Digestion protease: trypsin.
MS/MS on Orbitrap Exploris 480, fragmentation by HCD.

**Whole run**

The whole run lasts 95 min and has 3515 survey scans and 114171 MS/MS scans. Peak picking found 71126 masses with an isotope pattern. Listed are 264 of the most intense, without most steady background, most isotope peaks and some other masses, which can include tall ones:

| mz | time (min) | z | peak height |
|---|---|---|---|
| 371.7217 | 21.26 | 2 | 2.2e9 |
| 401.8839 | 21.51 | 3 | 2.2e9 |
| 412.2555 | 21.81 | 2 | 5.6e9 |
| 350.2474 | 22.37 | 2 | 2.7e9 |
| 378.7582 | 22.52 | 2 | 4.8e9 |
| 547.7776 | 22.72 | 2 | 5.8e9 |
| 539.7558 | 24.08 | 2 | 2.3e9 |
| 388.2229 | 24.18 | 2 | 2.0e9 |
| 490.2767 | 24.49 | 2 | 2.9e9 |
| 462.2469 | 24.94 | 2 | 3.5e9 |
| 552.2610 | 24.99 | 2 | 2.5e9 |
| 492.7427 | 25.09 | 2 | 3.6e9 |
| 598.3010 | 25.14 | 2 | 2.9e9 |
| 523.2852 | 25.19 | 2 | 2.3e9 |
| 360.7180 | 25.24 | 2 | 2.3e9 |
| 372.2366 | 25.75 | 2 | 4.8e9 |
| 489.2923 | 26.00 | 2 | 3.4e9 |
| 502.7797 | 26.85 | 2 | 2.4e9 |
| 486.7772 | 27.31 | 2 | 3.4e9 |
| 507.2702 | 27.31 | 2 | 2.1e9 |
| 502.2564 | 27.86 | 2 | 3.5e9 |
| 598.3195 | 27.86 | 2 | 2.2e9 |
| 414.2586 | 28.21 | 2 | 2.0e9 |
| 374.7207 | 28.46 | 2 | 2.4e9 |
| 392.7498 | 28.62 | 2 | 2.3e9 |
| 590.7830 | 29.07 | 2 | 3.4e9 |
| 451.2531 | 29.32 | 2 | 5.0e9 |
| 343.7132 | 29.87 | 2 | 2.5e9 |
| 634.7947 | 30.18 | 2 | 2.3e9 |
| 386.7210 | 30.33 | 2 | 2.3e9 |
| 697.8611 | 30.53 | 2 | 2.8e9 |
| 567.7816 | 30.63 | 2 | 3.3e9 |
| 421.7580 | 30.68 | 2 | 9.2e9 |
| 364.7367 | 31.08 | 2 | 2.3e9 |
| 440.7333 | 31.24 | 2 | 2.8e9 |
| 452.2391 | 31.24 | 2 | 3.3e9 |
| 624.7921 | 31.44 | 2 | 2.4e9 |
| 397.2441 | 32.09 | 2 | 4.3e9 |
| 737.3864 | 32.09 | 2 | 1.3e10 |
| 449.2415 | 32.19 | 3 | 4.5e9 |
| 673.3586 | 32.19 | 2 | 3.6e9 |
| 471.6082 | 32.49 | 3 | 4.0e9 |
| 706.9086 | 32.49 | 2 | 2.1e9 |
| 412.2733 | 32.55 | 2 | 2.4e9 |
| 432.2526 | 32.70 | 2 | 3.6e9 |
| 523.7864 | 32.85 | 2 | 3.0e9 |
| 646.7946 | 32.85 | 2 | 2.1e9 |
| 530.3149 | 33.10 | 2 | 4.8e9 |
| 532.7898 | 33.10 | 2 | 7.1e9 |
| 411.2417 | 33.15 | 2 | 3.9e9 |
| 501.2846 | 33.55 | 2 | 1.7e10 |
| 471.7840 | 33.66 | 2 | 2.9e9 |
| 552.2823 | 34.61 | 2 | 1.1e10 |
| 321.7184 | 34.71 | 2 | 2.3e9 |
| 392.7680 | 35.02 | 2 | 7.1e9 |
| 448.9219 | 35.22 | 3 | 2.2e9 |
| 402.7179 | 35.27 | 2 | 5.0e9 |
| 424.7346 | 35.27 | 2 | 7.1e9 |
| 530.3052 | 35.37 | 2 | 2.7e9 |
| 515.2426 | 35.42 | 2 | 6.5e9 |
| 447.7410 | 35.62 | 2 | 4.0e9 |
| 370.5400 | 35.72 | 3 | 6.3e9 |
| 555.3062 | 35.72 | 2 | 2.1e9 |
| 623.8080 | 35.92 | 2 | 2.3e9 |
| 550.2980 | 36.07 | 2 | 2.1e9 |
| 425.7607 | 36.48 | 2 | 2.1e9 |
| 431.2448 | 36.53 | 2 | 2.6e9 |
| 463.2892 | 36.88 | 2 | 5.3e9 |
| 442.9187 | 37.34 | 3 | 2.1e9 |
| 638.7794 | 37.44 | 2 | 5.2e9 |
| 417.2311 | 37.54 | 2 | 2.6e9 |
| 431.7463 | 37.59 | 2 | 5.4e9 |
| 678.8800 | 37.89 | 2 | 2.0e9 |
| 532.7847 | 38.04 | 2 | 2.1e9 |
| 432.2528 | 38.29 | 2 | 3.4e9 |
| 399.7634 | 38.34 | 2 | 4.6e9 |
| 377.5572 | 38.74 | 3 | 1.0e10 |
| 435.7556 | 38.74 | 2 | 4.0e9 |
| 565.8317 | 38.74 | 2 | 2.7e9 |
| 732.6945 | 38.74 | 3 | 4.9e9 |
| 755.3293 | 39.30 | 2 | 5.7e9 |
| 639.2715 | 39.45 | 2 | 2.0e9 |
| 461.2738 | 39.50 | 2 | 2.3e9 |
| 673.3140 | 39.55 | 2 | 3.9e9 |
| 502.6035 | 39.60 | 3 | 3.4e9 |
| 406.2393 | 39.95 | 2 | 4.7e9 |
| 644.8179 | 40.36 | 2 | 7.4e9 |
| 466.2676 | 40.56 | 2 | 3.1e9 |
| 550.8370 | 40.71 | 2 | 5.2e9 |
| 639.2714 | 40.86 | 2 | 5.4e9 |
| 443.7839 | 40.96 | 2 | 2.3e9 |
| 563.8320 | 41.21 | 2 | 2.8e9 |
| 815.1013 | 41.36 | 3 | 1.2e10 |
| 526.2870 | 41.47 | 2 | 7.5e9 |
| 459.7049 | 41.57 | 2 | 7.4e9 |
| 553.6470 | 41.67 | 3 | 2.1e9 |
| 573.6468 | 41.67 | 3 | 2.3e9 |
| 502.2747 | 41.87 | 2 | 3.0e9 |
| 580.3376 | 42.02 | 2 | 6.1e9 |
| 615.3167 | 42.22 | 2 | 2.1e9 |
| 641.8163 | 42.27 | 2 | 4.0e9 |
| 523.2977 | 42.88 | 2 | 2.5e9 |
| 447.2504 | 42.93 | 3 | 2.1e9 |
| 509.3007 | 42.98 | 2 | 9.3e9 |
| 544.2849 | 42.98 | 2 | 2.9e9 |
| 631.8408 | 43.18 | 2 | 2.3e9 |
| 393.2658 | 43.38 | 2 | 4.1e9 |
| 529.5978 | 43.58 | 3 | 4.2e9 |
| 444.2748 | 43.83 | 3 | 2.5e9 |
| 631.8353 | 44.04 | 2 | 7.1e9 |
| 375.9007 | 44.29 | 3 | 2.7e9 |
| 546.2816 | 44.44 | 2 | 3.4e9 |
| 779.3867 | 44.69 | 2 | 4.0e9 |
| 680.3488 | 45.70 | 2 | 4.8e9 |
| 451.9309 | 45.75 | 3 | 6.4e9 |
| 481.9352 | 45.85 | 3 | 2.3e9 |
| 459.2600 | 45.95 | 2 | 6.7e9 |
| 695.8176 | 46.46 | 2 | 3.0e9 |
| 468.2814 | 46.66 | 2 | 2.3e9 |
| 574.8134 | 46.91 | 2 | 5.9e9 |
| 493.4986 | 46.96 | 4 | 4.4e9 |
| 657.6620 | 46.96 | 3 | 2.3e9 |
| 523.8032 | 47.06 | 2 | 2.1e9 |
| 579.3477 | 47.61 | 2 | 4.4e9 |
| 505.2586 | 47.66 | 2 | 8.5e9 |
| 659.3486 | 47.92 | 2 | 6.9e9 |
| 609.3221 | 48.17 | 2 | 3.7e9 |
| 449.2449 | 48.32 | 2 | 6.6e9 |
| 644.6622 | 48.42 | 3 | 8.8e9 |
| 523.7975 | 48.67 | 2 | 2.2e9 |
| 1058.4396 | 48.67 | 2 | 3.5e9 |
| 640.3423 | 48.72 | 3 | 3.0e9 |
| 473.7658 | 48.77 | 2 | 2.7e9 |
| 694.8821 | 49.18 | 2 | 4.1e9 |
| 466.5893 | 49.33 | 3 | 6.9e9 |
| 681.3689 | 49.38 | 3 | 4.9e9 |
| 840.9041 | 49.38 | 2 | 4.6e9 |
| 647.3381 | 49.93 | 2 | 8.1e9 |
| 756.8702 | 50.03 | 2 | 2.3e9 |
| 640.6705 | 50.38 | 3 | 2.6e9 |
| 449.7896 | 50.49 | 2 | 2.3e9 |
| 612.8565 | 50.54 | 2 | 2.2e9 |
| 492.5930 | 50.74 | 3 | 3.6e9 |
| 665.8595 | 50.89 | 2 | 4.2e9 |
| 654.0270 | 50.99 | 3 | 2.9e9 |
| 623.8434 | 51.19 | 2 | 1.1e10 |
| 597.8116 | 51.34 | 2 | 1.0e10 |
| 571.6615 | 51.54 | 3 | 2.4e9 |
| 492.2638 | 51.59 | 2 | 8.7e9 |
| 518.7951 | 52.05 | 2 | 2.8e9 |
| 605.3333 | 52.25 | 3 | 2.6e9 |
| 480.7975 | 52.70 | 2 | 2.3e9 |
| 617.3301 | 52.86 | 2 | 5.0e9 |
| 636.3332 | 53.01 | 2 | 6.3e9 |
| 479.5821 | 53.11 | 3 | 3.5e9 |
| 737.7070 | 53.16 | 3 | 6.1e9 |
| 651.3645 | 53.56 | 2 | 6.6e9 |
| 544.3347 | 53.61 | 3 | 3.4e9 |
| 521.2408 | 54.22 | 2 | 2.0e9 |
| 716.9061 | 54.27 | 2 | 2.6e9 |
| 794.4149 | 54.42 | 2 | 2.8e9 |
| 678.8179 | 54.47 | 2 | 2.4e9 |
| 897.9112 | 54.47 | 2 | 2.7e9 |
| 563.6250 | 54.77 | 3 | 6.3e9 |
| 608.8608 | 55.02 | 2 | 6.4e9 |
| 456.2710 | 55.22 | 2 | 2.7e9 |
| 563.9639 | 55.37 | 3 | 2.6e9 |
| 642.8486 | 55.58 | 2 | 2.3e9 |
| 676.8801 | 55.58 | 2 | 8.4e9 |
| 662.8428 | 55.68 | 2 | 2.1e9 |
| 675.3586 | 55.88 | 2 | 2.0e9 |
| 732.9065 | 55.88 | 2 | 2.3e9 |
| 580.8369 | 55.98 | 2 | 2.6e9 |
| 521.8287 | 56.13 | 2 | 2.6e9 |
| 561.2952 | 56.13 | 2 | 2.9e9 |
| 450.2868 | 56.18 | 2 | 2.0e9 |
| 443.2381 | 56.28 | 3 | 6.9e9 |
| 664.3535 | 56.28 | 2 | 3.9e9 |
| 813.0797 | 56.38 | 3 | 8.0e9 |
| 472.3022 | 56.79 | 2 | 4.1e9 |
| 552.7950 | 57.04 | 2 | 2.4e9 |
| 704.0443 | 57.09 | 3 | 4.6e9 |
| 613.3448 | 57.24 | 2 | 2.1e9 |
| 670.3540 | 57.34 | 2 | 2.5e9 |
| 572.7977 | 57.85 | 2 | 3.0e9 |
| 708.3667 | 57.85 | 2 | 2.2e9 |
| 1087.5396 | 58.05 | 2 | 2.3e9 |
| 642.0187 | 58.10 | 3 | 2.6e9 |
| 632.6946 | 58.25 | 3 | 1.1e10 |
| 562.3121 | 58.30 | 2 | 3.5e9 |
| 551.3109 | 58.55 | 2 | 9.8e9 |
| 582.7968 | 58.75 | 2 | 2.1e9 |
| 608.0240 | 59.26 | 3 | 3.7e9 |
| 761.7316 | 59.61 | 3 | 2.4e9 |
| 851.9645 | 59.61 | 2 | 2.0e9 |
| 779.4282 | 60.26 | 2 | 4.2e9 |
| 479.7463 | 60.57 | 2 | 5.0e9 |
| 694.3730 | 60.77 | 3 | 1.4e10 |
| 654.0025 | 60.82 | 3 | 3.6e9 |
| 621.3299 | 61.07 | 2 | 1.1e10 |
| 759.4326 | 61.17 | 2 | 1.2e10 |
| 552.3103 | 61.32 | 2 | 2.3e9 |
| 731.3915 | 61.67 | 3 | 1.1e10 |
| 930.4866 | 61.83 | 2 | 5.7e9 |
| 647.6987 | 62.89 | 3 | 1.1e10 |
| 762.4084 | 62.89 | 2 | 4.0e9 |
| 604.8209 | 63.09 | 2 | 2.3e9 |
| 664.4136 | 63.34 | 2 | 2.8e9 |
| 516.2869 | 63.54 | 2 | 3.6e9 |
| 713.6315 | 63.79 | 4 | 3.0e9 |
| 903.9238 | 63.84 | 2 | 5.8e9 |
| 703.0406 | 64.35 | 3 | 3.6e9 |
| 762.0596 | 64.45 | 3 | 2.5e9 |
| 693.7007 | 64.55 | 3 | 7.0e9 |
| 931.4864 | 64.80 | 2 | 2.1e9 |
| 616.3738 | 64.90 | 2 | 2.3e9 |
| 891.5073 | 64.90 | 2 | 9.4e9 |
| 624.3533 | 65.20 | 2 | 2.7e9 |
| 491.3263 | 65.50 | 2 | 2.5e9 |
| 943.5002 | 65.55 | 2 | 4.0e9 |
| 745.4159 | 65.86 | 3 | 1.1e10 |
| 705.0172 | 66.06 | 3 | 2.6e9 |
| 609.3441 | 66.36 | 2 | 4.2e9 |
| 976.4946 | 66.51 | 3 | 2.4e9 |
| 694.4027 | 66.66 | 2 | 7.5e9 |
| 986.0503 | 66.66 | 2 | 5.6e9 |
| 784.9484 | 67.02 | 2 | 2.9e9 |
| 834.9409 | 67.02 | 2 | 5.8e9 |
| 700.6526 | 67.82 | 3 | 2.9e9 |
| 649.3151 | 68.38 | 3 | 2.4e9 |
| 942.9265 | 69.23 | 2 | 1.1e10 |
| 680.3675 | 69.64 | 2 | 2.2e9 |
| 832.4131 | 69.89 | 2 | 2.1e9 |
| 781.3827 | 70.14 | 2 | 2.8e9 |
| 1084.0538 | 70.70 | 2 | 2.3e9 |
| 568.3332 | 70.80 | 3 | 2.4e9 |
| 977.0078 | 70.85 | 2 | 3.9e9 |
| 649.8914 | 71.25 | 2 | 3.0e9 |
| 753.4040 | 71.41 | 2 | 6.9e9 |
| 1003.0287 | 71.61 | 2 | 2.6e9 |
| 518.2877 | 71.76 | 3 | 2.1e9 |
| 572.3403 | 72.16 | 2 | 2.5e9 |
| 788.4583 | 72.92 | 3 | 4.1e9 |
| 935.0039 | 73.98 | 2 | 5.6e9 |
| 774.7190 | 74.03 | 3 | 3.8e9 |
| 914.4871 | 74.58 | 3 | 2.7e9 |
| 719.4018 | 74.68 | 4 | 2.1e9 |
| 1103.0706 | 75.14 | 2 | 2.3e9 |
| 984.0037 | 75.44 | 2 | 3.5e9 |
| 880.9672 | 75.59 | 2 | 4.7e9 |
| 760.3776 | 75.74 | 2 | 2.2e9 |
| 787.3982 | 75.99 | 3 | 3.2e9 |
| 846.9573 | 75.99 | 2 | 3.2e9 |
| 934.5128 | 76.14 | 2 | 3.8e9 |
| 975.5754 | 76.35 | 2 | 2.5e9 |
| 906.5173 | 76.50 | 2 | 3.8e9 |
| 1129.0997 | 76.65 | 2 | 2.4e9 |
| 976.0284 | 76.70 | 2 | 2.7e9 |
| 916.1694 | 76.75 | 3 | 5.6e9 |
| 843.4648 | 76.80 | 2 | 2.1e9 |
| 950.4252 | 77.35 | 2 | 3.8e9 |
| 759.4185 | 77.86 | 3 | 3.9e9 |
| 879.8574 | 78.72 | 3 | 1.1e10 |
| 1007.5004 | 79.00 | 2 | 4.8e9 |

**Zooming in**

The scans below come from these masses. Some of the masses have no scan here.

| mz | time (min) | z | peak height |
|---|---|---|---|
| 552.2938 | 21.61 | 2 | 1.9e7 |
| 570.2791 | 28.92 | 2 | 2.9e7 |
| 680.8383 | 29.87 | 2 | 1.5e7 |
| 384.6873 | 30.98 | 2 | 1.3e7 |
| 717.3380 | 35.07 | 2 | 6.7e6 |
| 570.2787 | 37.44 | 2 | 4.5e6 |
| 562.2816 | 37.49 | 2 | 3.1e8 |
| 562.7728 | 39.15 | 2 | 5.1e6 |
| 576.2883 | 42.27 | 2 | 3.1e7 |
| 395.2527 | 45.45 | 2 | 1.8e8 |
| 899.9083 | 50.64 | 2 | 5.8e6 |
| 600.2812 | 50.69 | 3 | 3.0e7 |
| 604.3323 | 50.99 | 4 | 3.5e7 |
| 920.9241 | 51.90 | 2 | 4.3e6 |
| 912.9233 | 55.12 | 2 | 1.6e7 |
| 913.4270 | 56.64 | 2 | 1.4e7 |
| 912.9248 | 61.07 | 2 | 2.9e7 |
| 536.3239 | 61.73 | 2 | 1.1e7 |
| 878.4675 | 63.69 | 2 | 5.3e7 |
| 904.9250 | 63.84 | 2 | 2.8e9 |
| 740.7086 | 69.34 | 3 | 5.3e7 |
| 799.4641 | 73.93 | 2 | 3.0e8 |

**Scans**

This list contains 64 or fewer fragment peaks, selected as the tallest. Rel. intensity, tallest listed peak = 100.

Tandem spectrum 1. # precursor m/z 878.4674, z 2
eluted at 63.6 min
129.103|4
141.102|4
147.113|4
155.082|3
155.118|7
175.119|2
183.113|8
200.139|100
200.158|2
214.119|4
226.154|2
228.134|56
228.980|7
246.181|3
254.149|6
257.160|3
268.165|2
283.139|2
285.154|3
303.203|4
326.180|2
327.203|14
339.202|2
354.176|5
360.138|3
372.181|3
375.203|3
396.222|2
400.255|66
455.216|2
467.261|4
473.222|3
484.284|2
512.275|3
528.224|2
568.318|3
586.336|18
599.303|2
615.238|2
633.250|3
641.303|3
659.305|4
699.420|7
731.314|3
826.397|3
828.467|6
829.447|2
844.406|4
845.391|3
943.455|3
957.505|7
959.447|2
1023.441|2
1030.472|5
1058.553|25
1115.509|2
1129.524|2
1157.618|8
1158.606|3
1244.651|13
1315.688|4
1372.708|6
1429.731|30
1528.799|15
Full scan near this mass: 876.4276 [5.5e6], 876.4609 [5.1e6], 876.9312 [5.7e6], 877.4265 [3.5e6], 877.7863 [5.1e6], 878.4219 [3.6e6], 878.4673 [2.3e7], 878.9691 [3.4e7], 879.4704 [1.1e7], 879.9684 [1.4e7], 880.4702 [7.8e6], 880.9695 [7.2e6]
Likeliest peptide: NIVGGASVTEELWPGVK
Estimated probability: 99%
Matched peaks:
129.103,y1-H2O+
147.113,y1+
155.082,int. PG
200.139,a2+
214.119,int. VGG
228.134,b2+
246.181,y2+
254.149,int. PGV
285.154,int. VGGA
303.203,y3+
327.203,b3+
360.138,int. TEE
400.255,y4+
473.222,int. TEEL
586.336,y5+
699.420,y6+
828.467,y7+
957.505,y8+
1058.553,y9+
1157.618,y10+
1244.651,y11+
1315.688,y12+
1372.708,y13+
1429.731,y14+
1528.799,y15+

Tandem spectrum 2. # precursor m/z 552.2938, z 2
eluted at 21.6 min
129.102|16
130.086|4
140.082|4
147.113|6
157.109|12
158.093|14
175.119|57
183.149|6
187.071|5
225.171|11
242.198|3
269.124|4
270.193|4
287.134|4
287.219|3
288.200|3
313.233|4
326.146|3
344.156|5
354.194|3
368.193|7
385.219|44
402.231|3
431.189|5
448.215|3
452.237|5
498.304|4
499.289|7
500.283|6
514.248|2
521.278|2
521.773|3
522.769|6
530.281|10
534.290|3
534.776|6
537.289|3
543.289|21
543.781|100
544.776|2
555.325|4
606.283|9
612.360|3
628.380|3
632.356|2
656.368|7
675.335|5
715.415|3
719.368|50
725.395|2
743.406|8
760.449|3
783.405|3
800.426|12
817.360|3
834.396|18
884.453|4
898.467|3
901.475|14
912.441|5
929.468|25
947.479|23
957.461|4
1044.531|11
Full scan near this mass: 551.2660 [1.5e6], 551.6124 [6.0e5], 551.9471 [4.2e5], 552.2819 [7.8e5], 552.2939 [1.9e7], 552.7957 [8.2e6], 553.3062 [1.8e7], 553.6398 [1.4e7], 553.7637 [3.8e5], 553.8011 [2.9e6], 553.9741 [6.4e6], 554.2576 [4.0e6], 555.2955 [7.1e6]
Likeliest peptide: RIDIGTSGER
Estimated probability: 99%
Matched peaks:
157.109,y1-H2O+
158.093,y1-NH3+
175.119,y1+
187.071,int. GE
242.198,a2+
270.193,b2+
287.134,y2-NH3+
344.156,y3-NH3+
368.193,b3-NH3+
385.219,b3+
431.189,y4-NH3+
448.215,y4+
498.304,b4+
543.289,precursor-H2O++
543.781,precursor-NH3++
555.325,b5+
606.283,y6+
628.380,a6+
656.368,b6+
715.415,a7+
719.368,y7+
725.395,b7-H2O+
743.406,b7+
783.405,b8-NH3+
800.426,b8+
834.396,y8+
901.475,a9+
912.441,b9-NH3+
929.468,b9+
947.479,y9+

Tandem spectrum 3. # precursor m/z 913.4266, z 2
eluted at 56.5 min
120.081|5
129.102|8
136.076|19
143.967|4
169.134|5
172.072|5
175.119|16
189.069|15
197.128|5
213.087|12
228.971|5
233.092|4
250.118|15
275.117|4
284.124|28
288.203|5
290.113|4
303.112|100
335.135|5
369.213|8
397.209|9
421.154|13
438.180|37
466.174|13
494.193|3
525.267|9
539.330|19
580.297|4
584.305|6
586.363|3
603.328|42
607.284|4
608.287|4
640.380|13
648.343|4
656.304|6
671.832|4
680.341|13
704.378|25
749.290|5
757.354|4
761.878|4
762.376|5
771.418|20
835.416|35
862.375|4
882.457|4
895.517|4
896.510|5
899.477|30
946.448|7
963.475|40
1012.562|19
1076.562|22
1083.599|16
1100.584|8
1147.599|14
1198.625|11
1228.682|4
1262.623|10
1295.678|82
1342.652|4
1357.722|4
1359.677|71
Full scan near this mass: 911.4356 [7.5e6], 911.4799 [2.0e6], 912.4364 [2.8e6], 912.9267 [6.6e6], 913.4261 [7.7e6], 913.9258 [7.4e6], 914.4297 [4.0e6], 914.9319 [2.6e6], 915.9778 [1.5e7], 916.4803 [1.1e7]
Likeliest peptide: MGNYPDALQMTPAM[Oxidation]LR as its M+1 isotope
Estimated probability: 95%
Matched peaks:
136.076,imm Y
172.072,int. GN
175.119,y1+
189.069,b2+
213.087,int. PD
275.117,a3+
284.124,int. PDA
288.203,y2+
303.112,b3+
335.135,int. GNY
397.209,int. PDAL
438.180,a4+
466.174,b4+
525.267,int. PDALQ
539.330,y5-CH4SO+
603.328,y5+
640.380,y6-CH4SO+
648.343,y12-CH4SO++
656.304,int. PDALQM
671.832,y12-NH3++
680.341,y12++
704.378,y6+
749.290,b7+
761.878,y13++
762.376,y13++ M+1
771.418,y7-CH4SO+
835.416,y7+
862.375,b8+
899.477,y8-CH4SO+
946.448,y8-NH3+
963.475,y8+
1012.562,y9-CH4SO+
1076.562,y9+
1083.599,y10-CH4SO+
1147.599,y10+
1198.625,y11-CH4SO+
1262.623,y11+
1295.678,y12-CH4SO+
1342.652,y12-NH3+
1359.677,y12+

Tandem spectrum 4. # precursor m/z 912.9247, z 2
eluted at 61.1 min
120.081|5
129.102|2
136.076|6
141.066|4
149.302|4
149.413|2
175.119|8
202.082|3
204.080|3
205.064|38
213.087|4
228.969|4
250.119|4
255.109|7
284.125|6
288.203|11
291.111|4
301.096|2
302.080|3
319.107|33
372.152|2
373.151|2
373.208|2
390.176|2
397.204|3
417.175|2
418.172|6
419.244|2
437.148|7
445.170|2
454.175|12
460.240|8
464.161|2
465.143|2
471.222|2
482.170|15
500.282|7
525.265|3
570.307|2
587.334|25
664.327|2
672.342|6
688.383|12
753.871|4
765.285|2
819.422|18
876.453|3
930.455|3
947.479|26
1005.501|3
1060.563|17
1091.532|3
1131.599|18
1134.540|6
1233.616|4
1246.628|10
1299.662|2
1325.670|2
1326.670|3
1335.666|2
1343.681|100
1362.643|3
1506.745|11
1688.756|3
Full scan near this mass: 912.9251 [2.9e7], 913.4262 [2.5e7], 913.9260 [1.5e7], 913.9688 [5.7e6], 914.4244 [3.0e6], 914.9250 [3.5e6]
Likeliest peptide: M[Oxidation]GNYPDALQMTPAMLR
Estimated probability: 99%
Matched peaks:
136.076,imm Y
141.066,b2-CH4SO+
175.119,y1+
205.064,b2+
213.087,int. PD
255.109,b3-CH4SO+
284.125,int. PDA
288.203,y2+
291.111,a3+
301.096,b3-H2O+
302.080,b3-NH3+
319.107,b3+
418.172,b4-CH4SO+
419.244,y3+
454.175,a4+
464.161,b4-H2O+
465.143,b4-NH3+
482.170,b4+
525.265,int. PDALQ
570.307,y5-NH3+
587.334,y5+
672.342,y12++
688.383,y6+
753.871,y13++
765.285,b7+
819.422,y7+
930.455,y8-NH3+
947.479,y8+
1060.563,y9+
1131.599,y10+
1246.628,y11+
1325.670,y12-H2O+
1343.681,y12+
1506.745,y13+
Probable second peptide in the scan: NSSTVMIADIQGFPTDK (2+, m/z 912.45): b2+ 202.082, y4+ 460.240, y6+ 664.327, y10+ 1091.532, y12+ 1335.666

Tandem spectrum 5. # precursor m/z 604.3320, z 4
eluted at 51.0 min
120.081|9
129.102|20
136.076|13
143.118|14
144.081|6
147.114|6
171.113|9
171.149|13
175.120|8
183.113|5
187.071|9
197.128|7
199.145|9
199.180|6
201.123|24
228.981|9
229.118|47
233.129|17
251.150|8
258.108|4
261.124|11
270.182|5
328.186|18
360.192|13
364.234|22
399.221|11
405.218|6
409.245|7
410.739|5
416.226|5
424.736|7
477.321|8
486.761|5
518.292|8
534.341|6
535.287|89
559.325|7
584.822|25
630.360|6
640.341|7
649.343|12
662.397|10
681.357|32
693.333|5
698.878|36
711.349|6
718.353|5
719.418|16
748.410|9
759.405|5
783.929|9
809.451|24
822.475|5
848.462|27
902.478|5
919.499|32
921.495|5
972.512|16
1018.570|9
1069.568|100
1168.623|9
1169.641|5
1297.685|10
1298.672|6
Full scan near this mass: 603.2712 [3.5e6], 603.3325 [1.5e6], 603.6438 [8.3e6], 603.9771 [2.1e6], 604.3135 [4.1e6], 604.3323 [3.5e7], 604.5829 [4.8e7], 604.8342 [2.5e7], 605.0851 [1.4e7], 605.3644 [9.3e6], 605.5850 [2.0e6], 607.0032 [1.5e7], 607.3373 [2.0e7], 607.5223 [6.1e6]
Likeliest peptide: no confident match

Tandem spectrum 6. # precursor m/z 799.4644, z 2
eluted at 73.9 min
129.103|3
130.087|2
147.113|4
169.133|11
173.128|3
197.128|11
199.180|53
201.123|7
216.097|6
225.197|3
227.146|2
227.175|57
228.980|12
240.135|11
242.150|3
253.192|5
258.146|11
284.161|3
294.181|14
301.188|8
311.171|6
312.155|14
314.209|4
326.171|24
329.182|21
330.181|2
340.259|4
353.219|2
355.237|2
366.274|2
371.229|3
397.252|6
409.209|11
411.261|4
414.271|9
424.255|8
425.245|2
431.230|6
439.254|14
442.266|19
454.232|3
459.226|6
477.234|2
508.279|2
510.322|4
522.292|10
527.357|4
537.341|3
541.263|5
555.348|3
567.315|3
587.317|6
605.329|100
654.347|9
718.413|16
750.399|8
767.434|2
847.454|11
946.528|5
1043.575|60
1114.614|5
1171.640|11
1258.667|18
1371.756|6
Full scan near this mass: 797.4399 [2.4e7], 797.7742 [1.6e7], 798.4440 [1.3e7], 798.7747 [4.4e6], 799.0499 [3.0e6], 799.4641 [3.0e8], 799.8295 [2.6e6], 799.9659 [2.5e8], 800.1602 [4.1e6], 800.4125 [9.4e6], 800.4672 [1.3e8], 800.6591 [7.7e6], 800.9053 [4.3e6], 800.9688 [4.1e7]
Likeliest peptide: LLLSGAPVEIPVDFK
Estimated probability: 99%
Matched peaks:
129.103,y1-H2O+
130.087,y1-NH3+
147.113,y1+
169.133,int. PV-CO
173.128,int. LS-CO
197.128,int. PV
199.180,a2+
201.123,int. LS
216.097,int. SGA
227.175,b2+
240.135,int. LSG-H2O
258.146,int. LSG
294.181,y2+
312.155,int. PVD
314.209,int. LLS
326.171,int. PVE
329.182,int. LSGA
340.259,b3+
371.229,int. LLSG
409.209,y3+
439.254,int. PVEI
459.226,int. PVDF
508.279,y4+
522.292,y9++
527.357,a6+
537.341,b6-H2O+
555.348,b6+
587.317,y5-H2O+
605.329,y5+
718.413,y6+
847.454,y7+
946.528,y8+
1043.575,y9+
1114.614,y10+
1171.640,y11+
1258.667,y12+
1371.756,y13+

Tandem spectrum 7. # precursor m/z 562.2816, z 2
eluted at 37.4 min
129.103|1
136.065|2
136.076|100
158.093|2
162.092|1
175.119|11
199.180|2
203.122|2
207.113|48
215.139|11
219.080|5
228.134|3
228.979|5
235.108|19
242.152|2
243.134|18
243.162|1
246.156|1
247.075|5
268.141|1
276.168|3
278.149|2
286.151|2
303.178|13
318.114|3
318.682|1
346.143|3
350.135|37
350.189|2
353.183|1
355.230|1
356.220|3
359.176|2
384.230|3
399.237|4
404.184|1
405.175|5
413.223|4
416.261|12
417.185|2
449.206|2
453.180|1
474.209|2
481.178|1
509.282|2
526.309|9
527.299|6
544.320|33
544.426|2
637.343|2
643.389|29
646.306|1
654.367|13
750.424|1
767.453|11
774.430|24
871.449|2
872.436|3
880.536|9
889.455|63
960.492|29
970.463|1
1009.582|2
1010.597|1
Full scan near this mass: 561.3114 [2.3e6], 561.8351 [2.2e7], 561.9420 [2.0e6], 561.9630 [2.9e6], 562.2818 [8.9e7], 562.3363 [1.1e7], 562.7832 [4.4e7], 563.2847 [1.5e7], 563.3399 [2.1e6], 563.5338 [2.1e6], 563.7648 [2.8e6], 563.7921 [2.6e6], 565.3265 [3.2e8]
Likeliest peptide: YADMVQIGAR
Estimated probability: 99%
Matched peaks:
136.076,imm Y
158.093,y1-NH3+
175.119,y1+
207.113,a2+
219.080,int. DM-CO
228.134,int. VQ
235.108,b2+
242.152,int. QI
246.156,y2+
247.075,int. DM
286.151,y3-NH3+
303.178,y3+
318.114,int. ADM
346.143,int. DMV
350.135,b3+
359.176,int. MVQ
399.237,y4-NH3+
416.261,y4+
453.180,a4+
481.178,b4+
527.299,y5-NH3+
544.320,y5+
643.389,y6+
774.430,y7+
871.449,y8-H2O+
872.436,y8-NH3+
889.455,y8+
960.492,y9+
Probable second peptide in the scan: LEILQIHTR (2+, m/z 561.83): b2+ 243.134, y2+ 276.168, b3+ 356.220, y3+ 413.223, y4+ 526.309, y5+ 654.367, y6+ 767.453, y7+ 880.536, y8+ 1009.582

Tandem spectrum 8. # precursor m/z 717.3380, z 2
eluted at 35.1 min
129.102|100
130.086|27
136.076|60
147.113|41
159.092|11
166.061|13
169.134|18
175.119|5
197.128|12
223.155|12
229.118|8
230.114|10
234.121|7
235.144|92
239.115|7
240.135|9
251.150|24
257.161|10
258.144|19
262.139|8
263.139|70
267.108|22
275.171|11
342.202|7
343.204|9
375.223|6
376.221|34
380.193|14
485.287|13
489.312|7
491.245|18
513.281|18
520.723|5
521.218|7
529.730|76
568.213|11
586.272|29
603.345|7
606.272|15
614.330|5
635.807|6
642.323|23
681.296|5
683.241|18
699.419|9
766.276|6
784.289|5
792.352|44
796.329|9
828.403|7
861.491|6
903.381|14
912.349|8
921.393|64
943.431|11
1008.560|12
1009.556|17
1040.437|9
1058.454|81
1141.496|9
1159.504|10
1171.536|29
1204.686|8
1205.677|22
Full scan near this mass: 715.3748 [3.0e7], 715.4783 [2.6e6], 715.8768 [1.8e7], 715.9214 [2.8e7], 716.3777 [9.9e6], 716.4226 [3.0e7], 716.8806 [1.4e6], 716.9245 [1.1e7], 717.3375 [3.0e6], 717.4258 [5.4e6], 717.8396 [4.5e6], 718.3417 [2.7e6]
Likeliest peptide: YVIHEWDDTQK
Estimated probability: 99%
Matched peaks:
129.102,y1-H2O+
130.086,y1-NH3+
136.076,imm Y
147.113,y1+
159.092,imm W
223.155,int. IH-CO
230.114,int. TQ
235.144,a2+
239.115,int. HE-CO
251.150,int. IH
257.161,y2-H2O+
258.144,y2-NH3+
263.139,b2+
267.108,int. HE
275.171,y2+
376.221,b3+
380.193,int. IHE
485.287,a4+
491.245,y4+
513.281,b4+
520.723,b8-H2O++
521.218,y8-NH3++
529.730,b8++
568.213,int. HEWD
586.272,y9++
606.272,y5+
614.330,a5+
635.807,y10++
642.323,b5+
792.352,y6+
828.403,b6+
903.381,y7-H2O+
921.393,y7+
943.431,b7+
1040.437,b8-H2O+
1058.454,b8+
1141.496,b9-H2O+
1159.504,b9+
1171.536,y9+

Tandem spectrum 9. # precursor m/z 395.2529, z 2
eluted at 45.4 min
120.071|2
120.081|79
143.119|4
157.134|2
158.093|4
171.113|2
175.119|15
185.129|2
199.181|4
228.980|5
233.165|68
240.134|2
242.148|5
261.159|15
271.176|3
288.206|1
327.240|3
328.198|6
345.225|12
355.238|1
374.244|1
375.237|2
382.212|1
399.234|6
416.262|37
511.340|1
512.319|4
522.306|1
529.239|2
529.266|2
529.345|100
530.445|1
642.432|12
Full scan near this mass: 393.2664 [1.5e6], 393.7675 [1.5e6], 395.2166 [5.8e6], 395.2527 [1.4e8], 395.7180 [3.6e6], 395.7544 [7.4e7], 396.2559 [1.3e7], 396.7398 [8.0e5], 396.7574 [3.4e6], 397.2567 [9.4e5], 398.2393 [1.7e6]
Likeliest peptide: FIIAGIR
Estimated probability: 99%
Matched peaks:
120.081,imm F
143.119,int. GI-CO
157.134,int. IA-CO
158.093,y1-NH3+
171.113,int. GI
175.119,y1+
185.129,int. IA
233.165,a2+
242.148,int. IAG
261.159,b2+
271.176,y2-NH3+
288.206,y2+
328.198,y3-NH3+
345.225,y3+
374.244,b3+
399.234,y4-NH3+
416.262,y4+
512.319,y5-NH3+
529.345,y5+
642.432,y6+

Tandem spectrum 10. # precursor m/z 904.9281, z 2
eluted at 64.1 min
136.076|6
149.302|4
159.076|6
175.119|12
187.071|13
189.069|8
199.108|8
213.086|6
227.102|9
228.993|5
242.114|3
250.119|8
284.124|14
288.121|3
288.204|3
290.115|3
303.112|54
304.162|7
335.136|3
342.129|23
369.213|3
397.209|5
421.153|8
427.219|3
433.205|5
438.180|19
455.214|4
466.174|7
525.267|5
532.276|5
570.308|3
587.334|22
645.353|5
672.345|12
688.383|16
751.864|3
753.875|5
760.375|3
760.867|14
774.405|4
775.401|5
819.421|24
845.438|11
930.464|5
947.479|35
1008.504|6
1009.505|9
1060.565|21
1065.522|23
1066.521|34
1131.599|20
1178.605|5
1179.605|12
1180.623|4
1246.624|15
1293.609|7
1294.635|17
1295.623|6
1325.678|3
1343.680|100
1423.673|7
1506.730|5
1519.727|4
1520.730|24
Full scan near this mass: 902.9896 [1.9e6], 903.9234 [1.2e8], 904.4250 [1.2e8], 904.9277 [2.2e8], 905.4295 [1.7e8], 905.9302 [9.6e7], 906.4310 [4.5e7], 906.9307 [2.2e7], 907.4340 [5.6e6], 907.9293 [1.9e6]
Against scan 4, this peptide measures about 15.99 Da lighter. Shared peaks include that scan's y8+, y9+, y10+, y11+, y12+, y12++, y13+ and y13++. Shifted by that mass: that scan's b2+ to 189.069, b3+ to 303.112, b4+ to 466.174.
Likeliest peptide: MGNYPDALQMTPAMLR
Estimated probability: 99%
Matched peaks:
136.076,imm Y
175.119,y1+
189.069,b2+
199.108,int. TP
213.086,int. PD
284.124,int. PDA
288.204,y2+
303.112,b3+
335.136,int. GNY
397.209,int. PDAL
438.180,a4+
466.174,b4+
525.267,int. PDALQ
570.308,y5-NH3+
587.334,y5+
672.345,y12++
688.383,y6+
753.875,y13++
819.421,y7+
947.479,y8+
1060.565,y9+
1131.599,y10+
1246.624,y11+
1325.678,y12-H2O+
1343.680,y12+
1506.730,y13+
Probable second peptide in the scan: DATPEDLGYAELVEER (2+, m/z 903.92): b2+ 187.071, b3+ 288.121, y2+ 304.162, y3+ 433.205, y4+ 532.276, y5+ 645.353, y7+ 845.438, y8+ 1008.504, y9+ 1065.522, y10+ 1178.605, y13+ 1519.727

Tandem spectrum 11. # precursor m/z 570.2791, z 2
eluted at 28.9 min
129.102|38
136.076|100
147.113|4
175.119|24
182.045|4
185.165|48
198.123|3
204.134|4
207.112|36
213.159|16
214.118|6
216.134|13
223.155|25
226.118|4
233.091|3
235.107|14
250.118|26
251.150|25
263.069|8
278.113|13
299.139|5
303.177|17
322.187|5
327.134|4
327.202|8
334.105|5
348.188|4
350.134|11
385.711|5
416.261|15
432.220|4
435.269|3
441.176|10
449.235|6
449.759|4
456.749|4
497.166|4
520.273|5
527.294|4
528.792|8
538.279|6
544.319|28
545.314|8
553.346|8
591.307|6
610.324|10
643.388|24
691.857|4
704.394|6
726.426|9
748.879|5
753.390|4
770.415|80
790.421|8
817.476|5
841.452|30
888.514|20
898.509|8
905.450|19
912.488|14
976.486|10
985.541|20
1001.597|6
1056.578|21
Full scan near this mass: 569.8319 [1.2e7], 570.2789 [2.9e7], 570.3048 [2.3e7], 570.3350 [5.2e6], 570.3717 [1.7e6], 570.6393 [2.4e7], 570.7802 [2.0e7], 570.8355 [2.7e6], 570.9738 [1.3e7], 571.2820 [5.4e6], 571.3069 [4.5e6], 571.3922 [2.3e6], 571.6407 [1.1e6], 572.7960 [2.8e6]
Relative to scan 7, this peptide measures about 15.99 Da heavier. Shared peaks include that scan's b2+, b3+, y1+, y3+, y4+, y5+ and y6+. Moved by the same mass: scan 7's b4+ to 497.166, y7+ to 790.421, y8+ to 905.450, y9+ to 976.486.
Likeliest peptide: YADM[Oxidation]VQIGAR
Estimated probability: 99%
Matched peaks:
136.076,imm Y
175.119,y1+
207.112,a2+
235.107,b2+
303.177,y3+
334.105,int. ADM[Oxidation]
350.134,b3+
416.261,y4+
497.166,b4+
527.294,y5-NH3+
538.279,precursor-CH4SO++
544.319,y5+
643.388,y6+
726.426,y7-CH4SO+
790.421,y7+
841.452,y8-CH4SO+
905.450,y8+
912.488,y9-CH4SO+
976.486,y9+
Probable second peptide in the scan: HLAILAATGSGK (2+, m/z 569.83): y1+ 147.113, y2+ 204.134, b2+ 251.150, b3+ 322.187, y4+ 348.188, b4+ 435.269, y5+ 449.235, y6+ 520.273, y7+ 591.307, y8+ 704.394, y9+ 817.476, y10+ 888.514, y11+ 1001.597

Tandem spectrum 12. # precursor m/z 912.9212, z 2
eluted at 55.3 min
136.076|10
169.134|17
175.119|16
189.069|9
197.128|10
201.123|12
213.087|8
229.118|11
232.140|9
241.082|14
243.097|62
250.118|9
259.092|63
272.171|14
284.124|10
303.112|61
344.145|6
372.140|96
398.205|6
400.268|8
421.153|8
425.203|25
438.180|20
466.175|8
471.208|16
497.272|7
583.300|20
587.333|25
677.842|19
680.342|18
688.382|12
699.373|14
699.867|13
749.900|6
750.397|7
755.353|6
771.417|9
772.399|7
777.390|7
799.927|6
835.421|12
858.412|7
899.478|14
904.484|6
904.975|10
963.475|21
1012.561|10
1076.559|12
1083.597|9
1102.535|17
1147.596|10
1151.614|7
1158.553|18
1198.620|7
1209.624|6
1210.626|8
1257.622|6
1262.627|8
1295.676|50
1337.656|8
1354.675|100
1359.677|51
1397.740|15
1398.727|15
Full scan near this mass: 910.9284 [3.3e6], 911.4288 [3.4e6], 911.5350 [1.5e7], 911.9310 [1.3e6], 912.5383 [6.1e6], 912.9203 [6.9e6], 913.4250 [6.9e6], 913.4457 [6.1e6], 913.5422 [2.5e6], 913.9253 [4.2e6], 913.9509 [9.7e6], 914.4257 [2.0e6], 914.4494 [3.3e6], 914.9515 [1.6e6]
The same precursor as scan 4, but 6 min earlier. A modification may sit on another residue here, which would move the fragments between the two sites. The peaks in common include that scan's y1+, y5+ and y6+.
Likeliest peptide: MGNYPDALQM[Oxidation]TPAMLR
Estimated probability: 99%
Matched peaks:
136.076,imm Y
175.119,y1+
189.069,b2+
284.124,int. PDA
303.112,b3+
438.180,a4+
466.175,b4+
587.333,y5+
680.342,y12++
688.382,y6+
771.417,y7-CH4SO+
835.421,y7+
899.478,y8-CH4SO+
963.475,y8+
1012.561,y9-CH4SO+
1076.559,y9+
1083.597,y10-CH4SO+
1147.596,y10+
1198.620,y11-CH4SO+
1262.627,y11+
1295.676,y12-CH4SO+
1359.677,y12+

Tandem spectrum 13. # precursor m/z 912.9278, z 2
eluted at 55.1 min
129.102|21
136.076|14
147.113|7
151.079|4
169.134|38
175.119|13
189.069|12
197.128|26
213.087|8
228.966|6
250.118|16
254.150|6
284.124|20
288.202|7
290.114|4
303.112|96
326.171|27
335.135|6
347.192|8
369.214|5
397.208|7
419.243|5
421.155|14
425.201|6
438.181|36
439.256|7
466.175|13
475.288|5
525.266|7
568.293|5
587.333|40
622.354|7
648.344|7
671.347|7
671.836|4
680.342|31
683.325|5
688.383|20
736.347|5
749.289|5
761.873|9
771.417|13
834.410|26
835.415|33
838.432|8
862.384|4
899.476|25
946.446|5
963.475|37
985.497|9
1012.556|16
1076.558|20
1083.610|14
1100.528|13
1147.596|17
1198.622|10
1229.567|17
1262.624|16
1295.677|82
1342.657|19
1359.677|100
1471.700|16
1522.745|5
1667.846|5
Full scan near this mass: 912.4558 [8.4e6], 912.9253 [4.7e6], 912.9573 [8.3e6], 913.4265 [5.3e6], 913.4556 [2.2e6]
Same precursor as scan 4, but 6 min earlier. A modification may sit on another residue here, which would move the fragments between the two sites. Recurring here: scan 4's y1+, y2+, y3+, y5+ and y6+.
Likeliest peptide: MGNYPDALQM[Oxidation]TPAMLR
Estimated probability: 99%
Matched peaks:
136.076,imm Y
175.119,y1+
189.069,b2+
213.087,int. PD
284.124,int. PDA
288.202,y2+
303.112,b3+
335.135,int. GNY
397.208,int. PDAL
419.243,y3+
438.181,a4+
466.175,b4+
525.266,int. PDALQ
587.333,y5+
648.344,y12-CH4SO++
680.342,y12++
688.383,y6+
749.289,b7+
761.873,y13++
771.417,y7-CH4SO+
835.415,y7+
862.384,b8+
899.476,y8-CH4SO+
946.446,y8-NH3+
963.475,y8+
1012.556,y9-CH4SO+
1076.558,y9+
1147.596,y10+
1198.622,y11-CH4SO+
1262.624,y11+
1295.677,y12-CH4SO+
1342.657,y12-NH3+
1359.677,y12+
1522.745,y13+

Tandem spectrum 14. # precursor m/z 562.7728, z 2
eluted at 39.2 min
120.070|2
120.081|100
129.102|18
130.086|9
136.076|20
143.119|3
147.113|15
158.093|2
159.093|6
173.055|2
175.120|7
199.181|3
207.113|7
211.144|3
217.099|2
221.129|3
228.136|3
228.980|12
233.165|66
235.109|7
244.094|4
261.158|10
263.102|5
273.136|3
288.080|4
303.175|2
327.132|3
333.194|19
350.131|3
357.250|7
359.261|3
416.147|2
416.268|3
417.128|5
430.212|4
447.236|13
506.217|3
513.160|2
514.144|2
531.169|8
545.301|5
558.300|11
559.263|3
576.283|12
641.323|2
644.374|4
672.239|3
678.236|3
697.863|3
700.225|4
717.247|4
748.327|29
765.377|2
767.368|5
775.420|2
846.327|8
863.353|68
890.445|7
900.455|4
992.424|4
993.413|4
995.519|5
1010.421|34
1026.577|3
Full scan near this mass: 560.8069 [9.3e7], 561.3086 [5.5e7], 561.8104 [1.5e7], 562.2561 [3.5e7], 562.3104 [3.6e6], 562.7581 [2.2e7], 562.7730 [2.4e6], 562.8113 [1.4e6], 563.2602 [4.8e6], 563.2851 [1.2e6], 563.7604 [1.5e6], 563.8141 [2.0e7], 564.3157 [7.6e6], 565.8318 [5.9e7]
Against scan 7, this peptide measures about 0.98 Da heavier. The peaks in common include scan 7's b2+, b3+, y1+, y3+ and y4+. Shifted by that mass: scan 7's y5+ to 545.301, y6+ to 644.374, y7+ to 775.420, y8+ to 890.445.
Likeliest peptide: YADMVQ[Deamidated]IGAR
Estimated probability: 90%
Matched peaks:
136.076,imm Y
158.093,y1-NH3+
175.120,y1+
207.113,a2+
217.099,b2-H2O+
235.109,b2+
303.175,y3+
350.131,b3+
416.268,y4+
545.301,y5+
644.374,y6+
775.420,y7+
890.445,y8+

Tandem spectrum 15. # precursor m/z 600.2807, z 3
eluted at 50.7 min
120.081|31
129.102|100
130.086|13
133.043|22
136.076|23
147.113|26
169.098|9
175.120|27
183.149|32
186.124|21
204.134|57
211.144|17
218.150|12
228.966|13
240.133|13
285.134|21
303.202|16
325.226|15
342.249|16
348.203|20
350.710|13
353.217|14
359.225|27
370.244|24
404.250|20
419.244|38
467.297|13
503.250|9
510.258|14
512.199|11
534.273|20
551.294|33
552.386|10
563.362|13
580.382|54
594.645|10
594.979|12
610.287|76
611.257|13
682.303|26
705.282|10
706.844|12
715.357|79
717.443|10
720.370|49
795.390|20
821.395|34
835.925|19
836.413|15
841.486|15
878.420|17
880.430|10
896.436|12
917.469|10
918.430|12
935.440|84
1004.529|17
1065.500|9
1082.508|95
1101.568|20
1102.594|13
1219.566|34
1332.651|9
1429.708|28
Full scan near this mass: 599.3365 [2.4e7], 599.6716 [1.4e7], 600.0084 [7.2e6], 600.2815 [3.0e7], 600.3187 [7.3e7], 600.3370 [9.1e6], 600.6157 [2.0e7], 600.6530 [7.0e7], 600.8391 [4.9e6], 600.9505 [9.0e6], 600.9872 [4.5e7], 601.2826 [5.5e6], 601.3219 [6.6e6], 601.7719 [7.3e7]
Likeliest peptide: YPHFC[Carbamidomethyl]ITC[Carbamidomethyl]PLYEAK
Estimated probability: 90%
Matched peaks:
120.081,imm F
129.102,y1-H2O+
130.086,y1-NH3+
133.043,imm C(cam)
136.076,imm Y
147.113,y1+
218.150,y2+
510.258,y4+
705.282,b5+
880.430,y7+

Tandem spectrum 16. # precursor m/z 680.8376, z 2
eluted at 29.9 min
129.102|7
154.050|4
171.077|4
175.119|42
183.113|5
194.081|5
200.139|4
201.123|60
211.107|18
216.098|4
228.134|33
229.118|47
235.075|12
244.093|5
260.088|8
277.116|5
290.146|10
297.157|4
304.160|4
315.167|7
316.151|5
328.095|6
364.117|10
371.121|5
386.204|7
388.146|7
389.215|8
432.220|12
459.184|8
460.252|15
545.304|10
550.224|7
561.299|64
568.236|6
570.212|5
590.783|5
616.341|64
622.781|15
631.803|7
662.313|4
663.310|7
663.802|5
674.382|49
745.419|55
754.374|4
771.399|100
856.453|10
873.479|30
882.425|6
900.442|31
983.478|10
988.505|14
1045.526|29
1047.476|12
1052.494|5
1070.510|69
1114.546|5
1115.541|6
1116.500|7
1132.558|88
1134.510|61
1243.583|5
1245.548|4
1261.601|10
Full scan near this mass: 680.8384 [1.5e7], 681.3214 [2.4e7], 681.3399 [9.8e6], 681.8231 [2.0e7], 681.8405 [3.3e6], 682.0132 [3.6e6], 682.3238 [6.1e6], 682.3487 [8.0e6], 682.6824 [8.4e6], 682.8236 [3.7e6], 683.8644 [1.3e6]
Likeliest peptide: VESGDQAITAVDR
Estimated probability: 99%
Matched peaks:
175.119,y1+
201.123,a2+
211.107,b2-H2O+
216.098,int. DQ-CO
229.118,b2+
244.093,int. DQ
260.088,int. SGD
290.146,y2+
316.151,b3+
388.146,int. SGDQ
389.215,y3+
460.252,y4+
561.299,y5+
674.382,y6+
745.419,y7+
856.453,y8-NH3+
873.479,y8+
988.505,y9+
1045.526,y10+
1114.546,y11-H2O+
1115.541,y11-NH3+
1132.558,y11+
1243.583,y12-H2O+
1261.601,y12+

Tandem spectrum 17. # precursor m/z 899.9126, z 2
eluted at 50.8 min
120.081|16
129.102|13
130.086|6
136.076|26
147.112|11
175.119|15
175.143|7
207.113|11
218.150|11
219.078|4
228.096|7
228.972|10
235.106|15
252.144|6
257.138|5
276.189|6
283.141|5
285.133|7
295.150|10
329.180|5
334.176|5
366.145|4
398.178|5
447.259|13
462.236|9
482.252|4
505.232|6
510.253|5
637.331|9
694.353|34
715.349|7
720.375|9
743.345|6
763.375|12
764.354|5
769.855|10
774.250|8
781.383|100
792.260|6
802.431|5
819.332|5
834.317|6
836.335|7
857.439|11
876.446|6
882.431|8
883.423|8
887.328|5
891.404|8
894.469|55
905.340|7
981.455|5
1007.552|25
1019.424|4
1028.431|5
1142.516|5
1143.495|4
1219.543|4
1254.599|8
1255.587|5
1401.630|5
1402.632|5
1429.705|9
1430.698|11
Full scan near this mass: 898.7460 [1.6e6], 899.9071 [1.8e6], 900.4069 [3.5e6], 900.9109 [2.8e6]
Same neutral mass as scan 15, in a different charge state and at about the same time. Recurring here: that scan's y1+, y2+ and y4+.
Likeliest peptide: YPHFC[Carbamidomethyl]ITC[Carbamidomethyl]PLYEAK
Estimated probability: 90%
Matched peaks:
120.081,imm F
129.102,y1-H2O+
130.086,y1-NH3+
136.076,imm Y
147.112,y1+
218.150,y2+
329.180,y3-H2O+
398.178,b3+
510.253,y4+
720.375,y6+
769.855,y12++
891.404,precursor-NH3++
981.455,y8+
1254.599,y10+
1401.630,y11+
1402.632,y11+ M+1

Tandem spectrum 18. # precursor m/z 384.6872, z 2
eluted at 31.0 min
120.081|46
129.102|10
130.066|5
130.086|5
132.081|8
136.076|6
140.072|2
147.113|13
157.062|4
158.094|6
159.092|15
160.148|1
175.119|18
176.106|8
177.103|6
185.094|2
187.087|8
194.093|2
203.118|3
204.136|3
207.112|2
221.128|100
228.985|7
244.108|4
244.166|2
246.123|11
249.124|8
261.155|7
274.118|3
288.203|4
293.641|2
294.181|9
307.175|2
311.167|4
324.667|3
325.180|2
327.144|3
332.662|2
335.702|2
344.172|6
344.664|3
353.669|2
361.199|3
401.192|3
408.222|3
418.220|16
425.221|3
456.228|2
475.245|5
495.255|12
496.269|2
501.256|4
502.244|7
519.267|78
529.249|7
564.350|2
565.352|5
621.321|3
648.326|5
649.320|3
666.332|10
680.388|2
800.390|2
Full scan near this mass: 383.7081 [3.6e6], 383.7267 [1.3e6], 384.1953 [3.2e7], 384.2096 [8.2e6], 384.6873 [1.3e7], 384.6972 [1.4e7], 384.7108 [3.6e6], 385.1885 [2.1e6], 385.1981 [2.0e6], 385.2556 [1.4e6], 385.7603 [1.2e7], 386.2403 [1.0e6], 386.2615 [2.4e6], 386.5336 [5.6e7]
Likeliest peptide: SWSFGGK
Estimated probability: 75%
Other candidates: something unlisted (confidence 25%)
Matched peaks:
120.081,imm F
129.102,y1-H2O+
130.086,y1-NH3+
147.113,y1+
159.092,imm W
204.136,y2+
246.123,a2+
261.155,y3+
274.118,b2+
408.222,y4+
495.255,y5+

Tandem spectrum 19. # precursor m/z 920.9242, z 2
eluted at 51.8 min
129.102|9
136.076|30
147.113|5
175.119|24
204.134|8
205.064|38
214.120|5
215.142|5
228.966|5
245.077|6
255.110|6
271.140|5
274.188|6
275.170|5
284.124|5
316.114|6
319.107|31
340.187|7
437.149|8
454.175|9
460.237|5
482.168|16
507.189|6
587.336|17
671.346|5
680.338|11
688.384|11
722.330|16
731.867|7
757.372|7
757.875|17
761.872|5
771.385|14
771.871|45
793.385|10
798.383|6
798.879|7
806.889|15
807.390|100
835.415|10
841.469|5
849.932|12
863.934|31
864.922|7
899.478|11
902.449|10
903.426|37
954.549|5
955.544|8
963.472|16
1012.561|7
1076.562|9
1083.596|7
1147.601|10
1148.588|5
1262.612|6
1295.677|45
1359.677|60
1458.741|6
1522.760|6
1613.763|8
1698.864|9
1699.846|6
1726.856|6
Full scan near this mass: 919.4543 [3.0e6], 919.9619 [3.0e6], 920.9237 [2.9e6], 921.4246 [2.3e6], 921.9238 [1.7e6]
Compared with scan 13, this peptide measures about 15.99 Da heavier. Recurring here: scan 13's y8+, y9+, y10+, y11+, y12+, y12++, y13+ and y13++. Shifted by that mass: scan 13's b2+ to 205.064, b3+ to 319.107, b4+ to 482.168.
Likeliest peptide: M[Oxidation]GNYPDALQM[Oxidation]TPAMLR
Estimated probability: 99%
Matched peaks:
136.076,imm Y
175.119,y1+
205.064,b2+
255.110,b3-CH4SO+
284.124,int. PDA
319.107,b3+
454.175,a4+
482.168,b4+
587.336,y5+
671.346,y6-NH3+
680.338,y12++
688.384,y6+
761.872,y13++
835.415,y7+
899.478,y8-CH4SO+
963.472,y8+
1012.561,y9-CH4SO+
1076.562,y9+
1083.596,y10-CH4SO+
1147.601,y10+
1262.612,y11+
1295.677,y12-CH4SO+
1359.677,y12+
1458.741,y13-CH4SO+
1522.760,y13+

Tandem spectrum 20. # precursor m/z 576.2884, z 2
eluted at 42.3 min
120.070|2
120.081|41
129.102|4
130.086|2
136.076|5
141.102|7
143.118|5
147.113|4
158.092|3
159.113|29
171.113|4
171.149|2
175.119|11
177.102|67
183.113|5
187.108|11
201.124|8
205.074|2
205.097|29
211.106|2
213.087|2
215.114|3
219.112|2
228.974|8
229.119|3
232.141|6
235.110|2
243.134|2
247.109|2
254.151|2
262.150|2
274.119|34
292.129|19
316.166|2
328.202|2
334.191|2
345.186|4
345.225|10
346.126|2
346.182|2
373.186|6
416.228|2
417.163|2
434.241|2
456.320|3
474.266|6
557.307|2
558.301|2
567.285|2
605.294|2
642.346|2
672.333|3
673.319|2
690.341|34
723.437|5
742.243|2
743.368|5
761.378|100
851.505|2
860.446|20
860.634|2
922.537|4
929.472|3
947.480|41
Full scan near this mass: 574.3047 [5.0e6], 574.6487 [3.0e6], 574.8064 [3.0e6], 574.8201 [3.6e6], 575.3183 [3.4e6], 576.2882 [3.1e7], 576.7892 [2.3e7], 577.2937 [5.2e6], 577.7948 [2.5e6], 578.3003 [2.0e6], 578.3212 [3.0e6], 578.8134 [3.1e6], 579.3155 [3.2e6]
Likeliest peptide: GFSVADTELGR
Estimated probability: 99%
Matched peaks:
120.081,imm F
143.118,int. VA-CO
158.092,y1-NH3+
159.113,int. SV-CO
171.113,int. VA
175.119,y1+
177.102,a2+
187.108,int. SV
205.097,b2+
215.114,y2-NH3+
232.141,y2+
235.110,int. FS
243.134,int. EL
274.119,b3-H2O+
292.129,b3+
328.202,y3-NH3+
345.225,y3+
346.126,int. DTE
373.186,b4-H2O+
417.163,int. ADTE
474.266,y4+
557.307,y5-H2O+
567.285,precursor-H2O++
672.333,y6-H2O+
673.319,y6-NH3+
690.341,y6+
743.368,y7-H2O+
761.378,y7+
860.446,y8+
929.472,y9-H2O+
947.480,y9+

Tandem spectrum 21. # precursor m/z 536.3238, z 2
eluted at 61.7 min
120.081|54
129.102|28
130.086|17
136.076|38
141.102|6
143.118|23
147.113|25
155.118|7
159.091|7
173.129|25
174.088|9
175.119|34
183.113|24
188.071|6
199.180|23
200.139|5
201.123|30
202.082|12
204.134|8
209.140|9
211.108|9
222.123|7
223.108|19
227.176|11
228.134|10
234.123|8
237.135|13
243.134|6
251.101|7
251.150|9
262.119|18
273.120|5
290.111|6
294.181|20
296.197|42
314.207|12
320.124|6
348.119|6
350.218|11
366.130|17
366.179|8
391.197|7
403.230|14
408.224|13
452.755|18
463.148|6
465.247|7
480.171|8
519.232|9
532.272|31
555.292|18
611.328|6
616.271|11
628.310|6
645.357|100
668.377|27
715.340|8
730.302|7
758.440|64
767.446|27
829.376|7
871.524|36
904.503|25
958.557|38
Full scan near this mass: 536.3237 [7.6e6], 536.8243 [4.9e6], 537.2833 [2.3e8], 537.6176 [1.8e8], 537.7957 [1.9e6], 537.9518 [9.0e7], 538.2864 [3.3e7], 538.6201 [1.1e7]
Likeliest peptide: LSLLLEIDR
Estimated probability: 99%
Matched peaks:
173.129,a2+
175.119,y1+
183.113,b2-H2O+
199.180,int. LL-CO
201.123,b2+
227.176,int. LL
243.134,int. LE
273.120,y2-NH3+
296.197,b3-H2O+
314.207,b3+
403.230,y3+
532.272,y4+
645.357,y5+
758.440,y6+
871.524,y7+
958.557,y8+
Probable second peptide in the scan: INSYDIHVIFNFK (3+, m/z 537.28): y1+ 147.113, b2+ 228.134, y2+ 294.181, y3+ 408.224, y4+ 555.292, y5+ 668.377, y6+ 767.446, y7+ 904.503

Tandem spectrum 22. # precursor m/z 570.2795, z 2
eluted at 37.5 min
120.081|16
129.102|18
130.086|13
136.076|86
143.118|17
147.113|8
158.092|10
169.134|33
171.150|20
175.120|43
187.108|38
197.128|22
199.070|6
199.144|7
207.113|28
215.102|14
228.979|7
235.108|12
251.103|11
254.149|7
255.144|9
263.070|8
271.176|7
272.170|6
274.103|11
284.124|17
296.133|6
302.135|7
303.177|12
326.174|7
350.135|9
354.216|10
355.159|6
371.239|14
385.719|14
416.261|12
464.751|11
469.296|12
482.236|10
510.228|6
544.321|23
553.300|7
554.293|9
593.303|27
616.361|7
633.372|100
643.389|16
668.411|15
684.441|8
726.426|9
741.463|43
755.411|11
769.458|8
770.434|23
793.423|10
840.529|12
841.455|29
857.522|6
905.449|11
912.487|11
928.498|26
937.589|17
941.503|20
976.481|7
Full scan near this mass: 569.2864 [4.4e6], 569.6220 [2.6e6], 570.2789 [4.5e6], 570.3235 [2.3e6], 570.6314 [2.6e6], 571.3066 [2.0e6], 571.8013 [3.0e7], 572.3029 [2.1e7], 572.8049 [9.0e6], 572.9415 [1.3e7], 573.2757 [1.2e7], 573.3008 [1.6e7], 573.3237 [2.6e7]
Same precursor as scan 11, but 9 min later. Shared peaks include scan 11's b3+, y1+, y3+, y4+, y5+, y6+, y8+ and y9+.
Likeliest peptide: YADM[Oxidation]VQIGAR
Estimated probability: 99%
Matched peaks:
136.076,imm Y
158.092,y1-NH3+
175.120,y1+
207.113,a2+
235.108,b2+
303.177,y3+
350.135,b3+
416.261,y4+
544.321,y5+
643.389,y6+
726.426,y7-CH4SO+
841.455,y8-CH4SO+
905.449,y8+
912.487,y9-CH4SO+
976.481,y9+
Probable second peptide in the scan: TTPVGPVIVTR (2+, m/z 570.34): b6+ 553.300, y6+ 684.441, y7+ 741.463, y8+ 840.529, y9+ 937.589

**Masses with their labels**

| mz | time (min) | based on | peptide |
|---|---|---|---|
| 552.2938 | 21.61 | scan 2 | RIDIGTSGER |
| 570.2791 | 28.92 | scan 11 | YADM[Oxidation]VQIGAR |
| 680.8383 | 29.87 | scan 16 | VESGDQAITAVDR |
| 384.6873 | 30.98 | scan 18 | SWSFGGK (uncertain) |
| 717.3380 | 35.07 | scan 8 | YVIHEWDDTQK |
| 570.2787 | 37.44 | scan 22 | YADM[Oxidation]VQIGAR |
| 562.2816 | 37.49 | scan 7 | YADMVQIGAR |
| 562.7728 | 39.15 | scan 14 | YADMVQ[Deamidated]IGAR |
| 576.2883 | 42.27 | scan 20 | GFSVADTELGR |
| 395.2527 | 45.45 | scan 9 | FIIAGIR |
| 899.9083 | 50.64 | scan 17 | YPHFC[Carbamidomethyl]ITC[Carbamidomethyl]PLYEAK |
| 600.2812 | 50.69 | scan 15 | YPHFC[Carbamidomethyl]ITC[Carbamidomethyl]PLYEAK |
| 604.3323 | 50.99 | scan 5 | unknown |
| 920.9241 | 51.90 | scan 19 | M[Oxidation]GNYPDALQM[Oxidation]TPAMLR |
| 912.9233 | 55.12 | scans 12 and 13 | MGNYPDALQM[Oxidation]TPAMLR |
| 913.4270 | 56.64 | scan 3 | MGNYPDALQMTPAM[Oxidation]LR as its M+1 isotope |
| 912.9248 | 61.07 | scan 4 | M[Oxidation]GNYPDALQMTPAMLR |
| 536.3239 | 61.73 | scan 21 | LSLLLEIDR |
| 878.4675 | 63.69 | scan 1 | NIVGGASVTEELWPGVK |
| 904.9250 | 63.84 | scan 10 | MGNYPDALQMTPAMLR |
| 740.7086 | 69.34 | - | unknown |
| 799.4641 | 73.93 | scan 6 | LLLSGAPVEIPVDFK |